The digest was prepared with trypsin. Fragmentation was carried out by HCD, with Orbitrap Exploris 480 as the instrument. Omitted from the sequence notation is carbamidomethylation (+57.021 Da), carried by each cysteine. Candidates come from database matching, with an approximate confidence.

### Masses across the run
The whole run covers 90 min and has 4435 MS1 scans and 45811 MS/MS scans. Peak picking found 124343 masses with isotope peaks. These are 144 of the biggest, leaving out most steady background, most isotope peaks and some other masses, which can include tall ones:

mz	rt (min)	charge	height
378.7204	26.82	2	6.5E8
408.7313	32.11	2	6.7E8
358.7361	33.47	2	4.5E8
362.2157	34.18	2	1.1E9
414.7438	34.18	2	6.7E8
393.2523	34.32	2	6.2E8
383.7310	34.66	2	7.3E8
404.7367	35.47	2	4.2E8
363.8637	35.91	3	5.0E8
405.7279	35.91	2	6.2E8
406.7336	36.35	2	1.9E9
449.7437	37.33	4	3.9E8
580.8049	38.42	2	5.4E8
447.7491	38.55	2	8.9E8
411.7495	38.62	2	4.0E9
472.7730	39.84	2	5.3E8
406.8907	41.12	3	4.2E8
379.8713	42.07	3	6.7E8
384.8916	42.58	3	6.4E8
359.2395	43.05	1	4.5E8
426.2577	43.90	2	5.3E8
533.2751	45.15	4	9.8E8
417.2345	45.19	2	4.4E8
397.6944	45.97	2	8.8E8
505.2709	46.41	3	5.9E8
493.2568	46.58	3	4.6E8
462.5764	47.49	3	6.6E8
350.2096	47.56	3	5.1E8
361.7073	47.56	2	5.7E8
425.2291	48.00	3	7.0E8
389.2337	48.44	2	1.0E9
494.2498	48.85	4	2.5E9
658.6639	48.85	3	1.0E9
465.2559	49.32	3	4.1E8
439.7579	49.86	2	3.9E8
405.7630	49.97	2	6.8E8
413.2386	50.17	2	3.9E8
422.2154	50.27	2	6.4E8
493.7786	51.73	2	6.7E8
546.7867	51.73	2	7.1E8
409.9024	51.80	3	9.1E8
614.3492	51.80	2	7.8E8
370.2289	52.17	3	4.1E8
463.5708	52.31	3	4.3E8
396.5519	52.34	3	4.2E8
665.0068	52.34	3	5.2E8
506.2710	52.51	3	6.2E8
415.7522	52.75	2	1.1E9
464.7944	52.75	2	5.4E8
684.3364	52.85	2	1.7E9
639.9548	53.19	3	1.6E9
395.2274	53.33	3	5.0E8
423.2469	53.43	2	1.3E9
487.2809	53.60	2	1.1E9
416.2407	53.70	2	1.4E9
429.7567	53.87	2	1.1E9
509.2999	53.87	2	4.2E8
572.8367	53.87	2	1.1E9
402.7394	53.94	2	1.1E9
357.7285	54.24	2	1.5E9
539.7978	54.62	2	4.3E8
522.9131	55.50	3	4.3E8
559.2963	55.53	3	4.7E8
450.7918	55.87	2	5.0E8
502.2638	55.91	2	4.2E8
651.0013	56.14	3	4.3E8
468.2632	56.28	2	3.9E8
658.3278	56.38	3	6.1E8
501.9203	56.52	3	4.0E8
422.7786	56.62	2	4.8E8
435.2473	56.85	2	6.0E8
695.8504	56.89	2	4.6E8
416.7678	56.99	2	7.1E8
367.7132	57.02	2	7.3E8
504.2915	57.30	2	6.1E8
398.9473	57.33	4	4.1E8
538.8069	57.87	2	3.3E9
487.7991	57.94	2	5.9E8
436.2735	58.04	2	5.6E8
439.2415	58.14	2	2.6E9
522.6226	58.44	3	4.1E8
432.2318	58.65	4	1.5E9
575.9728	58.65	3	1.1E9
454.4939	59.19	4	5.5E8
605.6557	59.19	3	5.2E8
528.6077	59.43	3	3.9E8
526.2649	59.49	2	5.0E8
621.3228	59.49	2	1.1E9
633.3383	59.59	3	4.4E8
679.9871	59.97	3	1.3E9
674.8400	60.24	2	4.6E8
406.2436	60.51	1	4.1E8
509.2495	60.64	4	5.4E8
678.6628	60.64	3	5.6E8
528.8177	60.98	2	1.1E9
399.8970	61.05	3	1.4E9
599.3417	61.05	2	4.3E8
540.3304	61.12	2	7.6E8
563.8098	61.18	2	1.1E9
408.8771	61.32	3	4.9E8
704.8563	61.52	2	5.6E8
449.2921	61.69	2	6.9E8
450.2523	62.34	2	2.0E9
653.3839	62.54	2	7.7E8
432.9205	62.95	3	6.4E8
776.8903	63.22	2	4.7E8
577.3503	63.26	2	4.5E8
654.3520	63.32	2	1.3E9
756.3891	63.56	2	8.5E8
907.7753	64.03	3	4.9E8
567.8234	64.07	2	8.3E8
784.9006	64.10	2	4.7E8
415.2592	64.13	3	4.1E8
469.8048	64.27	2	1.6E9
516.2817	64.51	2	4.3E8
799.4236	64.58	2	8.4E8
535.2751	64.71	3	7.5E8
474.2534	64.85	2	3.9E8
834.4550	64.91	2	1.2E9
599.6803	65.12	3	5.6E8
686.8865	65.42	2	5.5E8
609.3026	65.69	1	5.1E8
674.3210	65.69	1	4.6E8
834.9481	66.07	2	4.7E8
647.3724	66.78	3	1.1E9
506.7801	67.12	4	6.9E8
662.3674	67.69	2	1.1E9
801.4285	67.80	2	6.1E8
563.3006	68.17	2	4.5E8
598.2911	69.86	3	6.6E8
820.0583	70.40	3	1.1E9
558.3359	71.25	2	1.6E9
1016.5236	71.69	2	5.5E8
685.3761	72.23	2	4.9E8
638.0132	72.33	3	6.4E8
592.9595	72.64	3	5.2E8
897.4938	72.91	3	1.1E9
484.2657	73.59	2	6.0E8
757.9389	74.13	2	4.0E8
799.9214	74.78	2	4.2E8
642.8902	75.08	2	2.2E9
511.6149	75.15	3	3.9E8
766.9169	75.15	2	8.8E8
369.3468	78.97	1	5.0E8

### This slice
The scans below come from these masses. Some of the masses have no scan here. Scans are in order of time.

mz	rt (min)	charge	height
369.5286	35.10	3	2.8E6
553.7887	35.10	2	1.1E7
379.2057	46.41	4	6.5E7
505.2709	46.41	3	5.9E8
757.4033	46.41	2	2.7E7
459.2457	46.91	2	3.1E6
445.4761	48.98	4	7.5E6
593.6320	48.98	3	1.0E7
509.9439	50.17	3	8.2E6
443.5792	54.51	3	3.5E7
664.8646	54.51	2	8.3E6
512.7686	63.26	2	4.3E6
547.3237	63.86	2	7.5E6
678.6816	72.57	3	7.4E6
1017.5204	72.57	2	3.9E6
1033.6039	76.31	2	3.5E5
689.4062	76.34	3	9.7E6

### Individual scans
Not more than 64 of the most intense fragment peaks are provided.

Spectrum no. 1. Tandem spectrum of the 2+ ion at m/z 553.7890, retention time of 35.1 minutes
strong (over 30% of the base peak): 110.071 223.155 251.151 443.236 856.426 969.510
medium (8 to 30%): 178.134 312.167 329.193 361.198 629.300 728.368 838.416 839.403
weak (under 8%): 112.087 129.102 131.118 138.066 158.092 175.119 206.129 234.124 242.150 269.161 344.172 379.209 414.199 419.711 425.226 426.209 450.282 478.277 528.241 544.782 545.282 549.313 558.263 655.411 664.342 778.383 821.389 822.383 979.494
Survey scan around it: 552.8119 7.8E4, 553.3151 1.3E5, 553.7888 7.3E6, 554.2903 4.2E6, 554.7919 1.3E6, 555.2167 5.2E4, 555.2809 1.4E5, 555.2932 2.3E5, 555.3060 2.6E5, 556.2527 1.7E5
Proposed sequence: HIQVADNPGR
Chance of being right: 0.99
Competing matches: none in contention
Marked peaks:
175.119,y1
329.193,y3
443.236,y4
558.263,y5
629.300,y6
728.368,y7
856.426,y8
969.510,y9
251.151,b2
379.209,b3
478.277,b4
549.313,b5
664.342,b6
778.383,b7
158.092,y1-NH3
312.167,y3-NH3
425.226,y4-H2O
426.209,y4-NH3
838.416,y8-H2O
839.403,y8-NH3
419.711,y8-H2O(2+)
361.198,b3-H2O
223.155,a2
450.282,a4
544.782,precursor-H2O(2+)
242.150,int IQ
414.199,int QVAD
110.071,Imm-H
112.087,Imm-R-NH3
545.282,precursor-H2O(2+) M+1

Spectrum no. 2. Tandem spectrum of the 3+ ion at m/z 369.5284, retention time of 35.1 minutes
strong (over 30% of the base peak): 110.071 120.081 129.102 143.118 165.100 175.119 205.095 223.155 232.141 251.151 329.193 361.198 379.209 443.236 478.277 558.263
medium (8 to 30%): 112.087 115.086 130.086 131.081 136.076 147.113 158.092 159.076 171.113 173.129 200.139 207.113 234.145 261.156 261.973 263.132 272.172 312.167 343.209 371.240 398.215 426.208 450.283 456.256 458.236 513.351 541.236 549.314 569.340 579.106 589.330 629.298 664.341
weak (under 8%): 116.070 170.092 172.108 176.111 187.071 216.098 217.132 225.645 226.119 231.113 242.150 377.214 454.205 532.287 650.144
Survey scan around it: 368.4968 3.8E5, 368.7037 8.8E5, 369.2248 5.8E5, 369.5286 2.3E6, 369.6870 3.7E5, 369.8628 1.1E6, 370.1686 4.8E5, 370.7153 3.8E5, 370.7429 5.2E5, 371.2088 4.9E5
The same neutral mass as scan 1, at another charge and at about the same time. Shared peaks include scan 1's b4, b5, b6, y1, y3, y4, y5 and y6.
Proposed sequence: HIQVADNPGR
Chance of being right: 0.99
Competing matches: none in contention
Marked peaks:
175.119,y1
232.141,y2
329.193,y3
165.100,y3(2+)
443.236,y4
558.263,y5
629.298,y6
251.151,b2
379.209,b3
478.277,b4
549.314,b5
664.341,b6
158.092,y1-NH3
312.167,y3-NH3
426.208,y4-NH3
541.236,y5-NH3
361.198,b3-H2O
532.287,b5-NH3
223.155,a2
450.283,a4
143.118,int VA-CO
159.076,int AD-CO
171.113,int VA
187.071,int AD
242.150,int IQ
110.071,Imm-H
112.087,Imm-R-NH3

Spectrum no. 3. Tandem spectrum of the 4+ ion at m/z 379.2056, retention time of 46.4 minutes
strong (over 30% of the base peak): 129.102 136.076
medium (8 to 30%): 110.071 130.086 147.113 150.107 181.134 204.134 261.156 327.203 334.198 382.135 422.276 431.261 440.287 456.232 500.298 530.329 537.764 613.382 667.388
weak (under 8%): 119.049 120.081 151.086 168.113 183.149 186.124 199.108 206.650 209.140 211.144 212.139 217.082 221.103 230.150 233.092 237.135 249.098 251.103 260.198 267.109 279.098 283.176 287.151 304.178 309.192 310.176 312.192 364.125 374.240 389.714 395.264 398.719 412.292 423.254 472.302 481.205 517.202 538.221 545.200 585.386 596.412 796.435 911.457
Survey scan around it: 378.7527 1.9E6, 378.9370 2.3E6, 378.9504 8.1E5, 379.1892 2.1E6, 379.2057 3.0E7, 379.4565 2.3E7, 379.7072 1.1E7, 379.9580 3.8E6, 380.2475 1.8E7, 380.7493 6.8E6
Proposed sequence: KTPLYDEHVGLGGK
Chance of being right: 0.99
Competing matches: none in contention
Marked peaks:
147.113,y1
204.134,y2
261.156,y3
374.240,y4
431.261,y5
530.329,y6
667.388,y7
334.198,y7(2+)
796.435,y8
398.719,y8(2+)
911.457,y9
456.232,y9(2+)
537.764,y10(2+)
230.150,b2
327.203,b3
440.287,b4
129.102,y1-H2O
130.086,y1-NH3
186.124,y2-H2O
389.714,y8-H2O(2+)
212.139,b2-H2O
309.192,b3-H2O
310.176,b3-NH3
422.276,b4-H2O
412.292,a4
183.149,int PL-CO
199.108,int TP
209.140,int HV-CO
211.144,int PL
237.135,int HV
249.098,int EH-H2O
251.103,int YD-CO
267.109,int EH
279.098,int YD
312.192,int TPL
364.125,int DEH-H2O
382.135,int DEH
481.205,int DEHV
545.200,int YDEH
110.071,Imm-H
136.076,Imm-Y

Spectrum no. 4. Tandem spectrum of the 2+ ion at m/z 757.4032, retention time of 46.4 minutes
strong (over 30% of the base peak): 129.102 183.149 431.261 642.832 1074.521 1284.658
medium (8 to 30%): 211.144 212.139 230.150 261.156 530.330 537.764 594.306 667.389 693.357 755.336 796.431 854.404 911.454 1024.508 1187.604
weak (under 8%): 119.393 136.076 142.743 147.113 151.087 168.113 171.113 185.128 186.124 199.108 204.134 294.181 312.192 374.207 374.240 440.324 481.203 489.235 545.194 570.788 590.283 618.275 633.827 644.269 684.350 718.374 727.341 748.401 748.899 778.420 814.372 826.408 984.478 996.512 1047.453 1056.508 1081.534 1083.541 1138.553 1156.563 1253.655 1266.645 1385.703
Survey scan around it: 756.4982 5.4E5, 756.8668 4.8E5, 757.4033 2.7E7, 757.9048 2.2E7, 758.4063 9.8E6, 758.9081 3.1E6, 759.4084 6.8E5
Same neutral mass as scan 3, at another charge and at about the same time. Recurring here: scan 3's y3, y4, y5, y6, y7, y8, y9 and y10(2+).
Proposed sequence: KTPLYDEHVGLGGK
Chance of being right: 0.99
Competing matches: none in contention
Marked peaks:
147.113,y1
204.134,y2
261.156,y3
374.240,y4
431.261,y5
530.330,y6
667.389,y7
796.431,y8
911.454,y9
1074.521,y10
537.764,y10(2+)
1187.604,y11
594.306,y11(2+)
1284.658,y12
642.832,y12(2+)
1385.703,y13
693.357,y13(2+)
230.150,b2
718.374,b6
984.478,b8
1083.541,b9
570.788,b10(2+)
1253.655,b11
684.350,b13(2+)
129.102,y1-H2O
186.124,y2-H2O
778.420,y8-H2O
1056.508,y10-H2O
1266.645,y12-H2O
633.827,y12-H2O(2+)
212.139,b2-H2O
748.401,precursor-H2O(2+)
171.113,int GL
183.149,int PL-CO
199.108,int TP
211.144,int PL
294.181,int TPL-H2O
312.192,int TPL
374.207,int PLY
481.203,int DEHV
489.235,int PLYD
618.275,int PLYDE
755.336,int PLYDEH
136.076,Imm-Y
748.899,precursor-H2O(2+) M+1

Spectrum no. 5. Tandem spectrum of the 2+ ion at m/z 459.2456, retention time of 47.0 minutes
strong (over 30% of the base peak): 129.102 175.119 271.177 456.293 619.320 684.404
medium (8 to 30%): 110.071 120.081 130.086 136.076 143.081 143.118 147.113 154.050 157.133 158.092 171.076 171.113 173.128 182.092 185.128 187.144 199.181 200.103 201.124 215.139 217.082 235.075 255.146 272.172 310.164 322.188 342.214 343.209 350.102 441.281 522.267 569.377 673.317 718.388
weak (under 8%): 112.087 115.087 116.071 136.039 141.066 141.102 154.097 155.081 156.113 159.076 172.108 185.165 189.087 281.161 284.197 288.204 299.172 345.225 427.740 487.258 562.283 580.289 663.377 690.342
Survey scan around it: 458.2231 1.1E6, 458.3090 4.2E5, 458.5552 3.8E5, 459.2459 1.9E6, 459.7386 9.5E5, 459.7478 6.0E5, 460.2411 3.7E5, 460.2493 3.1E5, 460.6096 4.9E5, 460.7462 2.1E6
Proposed sequence: QAVPAEFR
Chance of being right: 0.98
Competing matches: none in contention
Marked peaks:
175.119,y1
322.188,y2
522.267,y4
619.320,y5
310.164,y5(2+)
718.388,y6
200.103,b2
299.172,b3
158.092,y1-NH3
182.092,b2-H2O
281.161,b3-H2O
172.108,a2
271.177,a3
112.087,Imm-R-NH3
120.081,Imm-F

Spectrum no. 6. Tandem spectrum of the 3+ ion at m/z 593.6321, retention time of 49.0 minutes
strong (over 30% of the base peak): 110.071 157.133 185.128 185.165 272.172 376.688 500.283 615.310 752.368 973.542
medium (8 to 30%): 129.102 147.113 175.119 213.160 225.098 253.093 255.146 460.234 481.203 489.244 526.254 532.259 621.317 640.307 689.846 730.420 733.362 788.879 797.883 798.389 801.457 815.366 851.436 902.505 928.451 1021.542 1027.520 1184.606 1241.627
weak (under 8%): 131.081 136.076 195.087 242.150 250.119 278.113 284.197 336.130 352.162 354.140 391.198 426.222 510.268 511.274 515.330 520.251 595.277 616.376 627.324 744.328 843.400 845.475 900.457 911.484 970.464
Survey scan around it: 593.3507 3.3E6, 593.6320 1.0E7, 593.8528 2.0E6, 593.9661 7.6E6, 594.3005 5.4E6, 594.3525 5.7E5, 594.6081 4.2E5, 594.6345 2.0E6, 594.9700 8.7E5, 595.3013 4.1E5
Proposed sequence: AIESHGYGLVHDVEPR
Chance of being right: 0.99
Competing matches: none in contention
Marked peaks:
175.119,y1
272.172,y2
500.283,y4
615.310,y5
752.368,y6
376.688,y6(2+)
851.436,y7
426.222,y7(2+)
1021.542,y9
511.274,y9(2+)
1184.606,y10
1241.627,y11
621.317,y11(2+)
733.362,y13(2+)
489.244,y13(3+)
797.883,y14(2+)
532.259,y14(3+)
185.128,b2
815.366,b8
928.451,b9
1027.520,b10
640.307,b12(2+)
689.846,b13(2+)
255.146,y2-NH3
788.879,y14-H2O(2+)
520.251,b5-H2O
157.133,a2
900.457,a9
185.165,int LV-CO
195.087,int HG
213.160,int LV
225.098,int SH
253.093,int HD
278.113,int GYG
336.130,int ESH-H2O
352.162,int VHD
354.140,int ESH
391.198,int GYGL
481.203,int HDVE
110.071,Imm-H
136.076,Imm-Y
798.389,y14(2+) M+1

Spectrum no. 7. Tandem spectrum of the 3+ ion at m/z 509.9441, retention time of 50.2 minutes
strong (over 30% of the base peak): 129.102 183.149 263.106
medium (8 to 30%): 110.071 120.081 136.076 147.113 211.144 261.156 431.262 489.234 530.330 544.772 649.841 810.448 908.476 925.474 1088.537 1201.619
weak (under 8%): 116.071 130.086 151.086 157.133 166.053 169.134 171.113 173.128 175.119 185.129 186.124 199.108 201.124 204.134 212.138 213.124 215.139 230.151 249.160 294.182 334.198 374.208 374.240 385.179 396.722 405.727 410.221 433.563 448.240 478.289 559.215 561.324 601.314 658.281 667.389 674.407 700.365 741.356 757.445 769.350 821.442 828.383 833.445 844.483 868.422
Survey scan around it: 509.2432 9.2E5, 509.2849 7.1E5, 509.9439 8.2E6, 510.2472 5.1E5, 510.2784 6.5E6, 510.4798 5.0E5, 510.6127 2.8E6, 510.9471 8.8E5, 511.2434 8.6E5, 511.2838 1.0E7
Relative to scan 3, this peptide measures about 14.02 Da heavier. Recurring here: that scan's y1, y2, y3, y4, y5, y6, y7 and y7(2+). Moved by the same mass, divided by the ion's charge: that scan's y8 to 810.448, y8(2+) to 405.727, y9 to 925.474, y10(2+) to 544.772.
Proposed sequence: KTPLYDE[Methyl]HVGLGGK
Chance of being right: 0.90
Competing matches: none in contention
Marked peaks:
147.113,y1
204.134,y2
261.156,y3
374.240,y4
431.262,y5
530.330,y6
667.389,y7
334.198,y7(2+)
810.448,y8
405.727,y8(2+)
925.474,y9
1088.537,y10
544.772,y10(2+)
1201.619,y11
601.314,y11(2+)
649.841,y12(2+)
433.563,y12(3+)
700.365,y13(2+)
230.151,b2
129.102,y1-H2O
130.086,y1-NH3
186.124,y2-H2O
396.722,y8-H2O(2+)
212.138,b2-H2O
213.124,b2-NH3
171.113,int GL
183.149,int PL-CO
199.108,int TP
211.144,int PL
374.208,int PLY
489.234,int PLYD
559.215,int YDE[Methyl]H
769.350,int PLYDE[Methyl]H
110.071,Imm-H
136.076,Imm-Y

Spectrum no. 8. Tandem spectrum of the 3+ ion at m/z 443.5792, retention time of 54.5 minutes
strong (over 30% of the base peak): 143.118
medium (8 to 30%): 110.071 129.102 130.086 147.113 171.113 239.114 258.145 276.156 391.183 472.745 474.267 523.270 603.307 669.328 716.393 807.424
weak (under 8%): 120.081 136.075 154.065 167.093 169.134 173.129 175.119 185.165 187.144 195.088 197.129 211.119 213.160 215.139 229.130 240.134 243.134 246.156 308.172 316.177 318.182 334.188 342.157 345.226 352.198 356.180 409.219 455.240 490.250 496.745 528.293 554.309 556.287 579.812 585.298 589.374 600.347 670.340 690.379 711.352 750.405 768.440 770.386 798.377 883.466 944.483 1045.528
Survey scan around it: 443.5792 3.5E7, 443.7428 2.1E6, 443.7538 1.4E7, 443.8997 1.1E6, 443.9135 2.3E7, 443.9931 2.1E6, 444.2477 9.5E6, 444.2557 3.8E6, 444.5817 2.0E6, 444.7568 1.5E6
Proposed sequence: AVLTHGFLVDEK
Chance of being right: 0.99
Competing matches: none in contention
Marked peaks:
147.113,y1
276.156,y2
391.183,y3
490.250,y4
750.405,y6
807.424,y7
944.483,y8
472.745,y8(2+)
1045.528,y9
523.270,y9(2+)
579.812,y10(2+)
171.113,b2
129.102,y1-H2O
130.086,y1-NH3
258.145,y2-H2O
143.118,a2
167.093,int HG-CO
185.165,int VL-CO
187.144,int LT-CO
195.088,int HG
197.129,int LT-H2O
211.119,int TH-CO
213.160,int VL
215.139,int LT
239.114,int TH
318.182,int GFL
334.188,int LTH-H2O
342.157,int HGF
352.198,int LTH
409.219,int LTHG
455.240,int HGFL
110.071,Imm-H
120.081,Imm-F

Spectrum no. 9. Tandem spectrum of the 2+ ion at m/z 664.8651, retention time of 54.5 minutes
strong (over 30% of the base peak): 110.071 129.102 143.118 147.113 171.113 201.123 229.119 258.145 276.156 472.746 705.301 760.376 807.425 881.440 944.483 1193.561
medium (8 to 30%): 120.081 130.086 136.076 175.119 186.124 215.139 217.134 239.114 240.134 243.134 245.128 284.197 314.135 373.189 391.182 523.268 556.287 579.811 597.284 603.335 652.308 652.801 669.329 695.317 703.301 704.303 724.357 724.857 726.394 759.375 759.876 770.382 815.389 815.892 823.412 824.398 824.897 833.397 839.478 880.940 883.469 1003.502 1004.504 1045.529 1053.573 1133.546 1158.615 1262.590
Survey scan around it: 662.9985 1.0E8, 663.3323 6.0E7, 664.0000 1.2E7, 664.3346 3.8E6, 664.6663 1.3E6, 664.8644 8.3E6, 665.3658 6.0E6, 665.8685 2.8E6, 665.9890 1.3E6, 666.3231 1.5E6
The same neutral mass as scan 8, in a different charge state and at about the same time. Shared peaks include that scan's y2, y3, y7, y8, y8(2+), y9, y9(2+) and y10(2+).
Proposed sequence: AVLTHGFLVDEK
Chance of being right: 0.99
Competing matches: none in contention
Marked peaks:
147.113,y1
276.156,y2
391.182,y3
603.335,y5
807.425,y7
944.483,y8
472.746,y8(2+)
1045.529,y9
523.268,y9(2+)
1158.615,y10
579.811,y10(2+)
171.113,b2
284.197,b3
726.394,b7
839.478,b8
1053.573,b10
129.102,y1-H2O
130.086,y1-NH3
258.145,y2-H2O
143.118,a2
215.139,int LT
239.114,int TH
110.071,Imm-H
120.081,Imm-F

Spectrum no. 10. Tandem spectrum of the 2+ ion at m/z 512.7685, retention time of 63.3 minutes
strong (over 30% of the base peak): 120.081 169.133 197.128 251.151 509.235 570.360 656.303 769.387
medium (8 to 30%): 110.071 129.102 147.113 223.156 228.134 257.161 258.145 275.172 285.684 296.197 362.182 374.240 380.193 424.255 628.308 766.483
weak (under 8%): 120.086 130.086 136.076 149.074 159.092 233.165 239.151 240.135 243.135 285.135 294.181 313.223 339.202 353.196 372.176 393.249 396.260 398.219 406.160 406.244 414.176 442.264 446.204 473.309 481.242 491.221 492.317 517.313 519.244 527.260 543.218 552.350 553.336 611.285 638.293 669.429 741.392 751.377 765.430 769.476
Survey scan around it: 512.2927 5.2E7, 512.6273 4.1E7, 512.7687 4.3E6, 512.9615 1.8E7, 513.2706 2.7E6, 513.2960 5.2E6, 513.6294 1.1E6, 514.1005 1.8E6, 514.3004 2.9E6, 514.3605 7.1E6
Proposed sequence: MQTFWALK
Chance of being right: 0.90
Competing matches: none in contention
Marked peaks:
147.113,y1
517.313,y4
765.430,y6
129.102,y1-H2O
130.086,y1-NH3
313.223,y3-H2O
120.081,Imm-F
159.092,Imm-W
Apparently also in the isolation window: HLEEFLPVPVVQK/3 at m/z 512.29, with b2 251.151, y2 275.172, y3 374.240, b3 380.193, y4 473.309, b4 509.235, y5 570.360, b5 656.303, y6 669.429, y7 766.483, b6 769.387

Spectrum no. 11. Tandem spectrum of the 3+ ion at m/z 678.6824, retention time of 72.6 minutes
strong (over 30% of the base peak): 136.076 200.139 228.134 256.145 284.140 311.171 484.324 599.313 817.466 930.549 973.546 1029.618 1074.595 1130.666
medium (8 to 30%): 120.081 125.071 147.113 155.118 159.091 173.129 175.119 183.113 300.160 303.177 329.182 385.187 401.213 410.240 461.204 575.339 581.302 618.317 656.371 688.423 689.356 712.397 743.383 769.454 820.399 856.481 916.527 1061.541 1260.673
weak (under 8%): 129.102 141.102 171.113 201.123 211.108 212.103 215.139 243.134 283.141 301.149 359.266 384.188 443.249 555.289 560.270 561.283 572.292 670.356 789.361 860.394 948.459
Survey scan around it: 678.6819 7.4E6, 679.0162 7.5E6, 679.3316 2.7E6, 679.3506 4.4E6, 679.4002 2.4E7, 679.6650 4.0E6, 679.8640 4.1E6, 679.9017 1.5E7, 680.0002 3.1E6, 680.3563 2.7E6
Proposed sequence: GATALPAYEVLQMATVDGAR
Chance of being right: 0.90
Competing matches: none in contention
Marked peaks:
175.119,y1
303.177,y3
618.317,y6
689.356,y7
820.399,y8
948.459,y9
1061.541,y10
301.149,b4
572.292,y11-NH3(2+)
212.103,b3-H2O
283.141,b4-H2O
136.076,Imm-Y
Apparently also in the isolation window: NLTVLELSELVK/2 at m/z 679.40, with y1 147.113, b2 228.134, b3 329.182, y3 359.266, y5 575.339, y6 688.423, y7 817.466, y8 930.549, y9 1029.618, y10 1130.666

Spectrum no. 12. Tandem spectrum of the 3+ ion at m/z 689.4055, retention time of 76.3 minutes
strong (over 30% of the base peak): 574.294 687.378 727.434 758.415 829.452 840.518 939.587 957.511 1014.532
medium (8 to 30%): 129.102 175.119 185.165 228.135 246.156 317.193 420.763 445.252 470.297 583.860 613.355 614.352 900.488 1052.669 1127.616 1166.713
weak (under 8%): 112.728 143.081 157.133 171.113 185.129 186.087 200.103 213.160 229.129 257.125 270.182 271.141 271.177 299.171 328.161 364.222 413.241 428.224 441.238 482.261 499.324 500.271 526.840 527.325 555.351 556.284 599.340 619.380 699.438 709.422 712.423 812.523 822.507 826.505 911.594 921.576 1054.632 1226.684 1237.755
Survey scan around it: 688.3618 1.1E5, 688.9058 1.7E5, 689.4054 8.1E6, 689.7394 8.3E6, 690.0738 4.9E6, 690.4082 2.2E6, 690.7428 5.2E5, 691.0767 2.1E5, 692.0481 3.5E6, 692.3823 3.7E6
Proposed sequence: KVSLADLIVLGGAAAIEQAAR
Chance of being right: 0.99
Competing matches: none in contention
Marked peaks:
175.119,y1
246.156,y2
317.193,y3
445.252,y4
574.294,y5
687.378,y6
758.415,y7
829.452,y8
900.488,y9
957.511,y10
1014.532,y11
1127.616,y12
1226.684,y13
499.324,b5
614.352,b6
727.434,b7
364.222,b7(2+)
840.518,b8
420.763,b8(2+)
939.587,b9
470.297,b9(2+)
1052.669,b10
526.840,b10(2+)
555.351,b11(2+)
1166.713,b12
583.860,b12(2+)
1237.755,b13
619.380,b13(2+)
229.129,y2-NH3
428.224,y4-NH3
556.284,y5-H2O
709.422,b7-H2O
822.507,b8-H2O
921.576,b9-H2O
699.438,a7
812.523,a8
911.594,a9
143.081,int AA
157.133,int LA-CO
171.113,int LG
185.129,int LA
185.165,int IV-CO
186.087,int GGA
200.103,int QA
213.160,int IV
228.135,int LGG
257.125,int GGAA
270.182,int VLG
271.141,int QAA
299.171,int LGGA
413.241,int LADL

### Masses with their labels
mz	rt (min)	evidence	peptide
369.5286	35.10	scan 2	HIQVADNPGR
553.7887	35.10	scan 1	HIQVADNPGR
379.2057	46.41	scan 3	KTPLYDEHVGLGGK
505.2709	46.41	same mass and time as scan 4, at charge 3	KTPLYDEHVGLGGK
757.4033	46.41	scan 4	KTPLYDEHVGLGGK
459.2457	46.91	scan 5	QAVPAEFR
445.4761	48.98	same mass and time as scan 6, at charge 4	AIESHGYGLVHDVEPR
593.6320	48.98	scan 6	AIESHGYGLVHDVEPR
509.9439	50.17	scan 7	KTPLYDE[Methyl]HVGLGGK
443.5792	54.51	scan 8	AVLTHGFLVDEK
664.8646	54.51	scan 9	AVLTHGFLVDEK
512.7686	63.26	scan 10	MQTFWALK
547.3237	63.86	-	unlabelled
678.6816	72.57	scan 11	GATALPAYEVLQMATVDGAR
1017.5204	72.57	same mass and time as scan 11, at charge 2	GATALPAYEVLQMATVDGAR
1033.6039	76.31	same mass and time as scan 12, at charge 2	KVSLADLIVLGGAAAIEQAAR
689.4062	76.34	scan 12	KVSLADLIVLGGAAAIEQAAR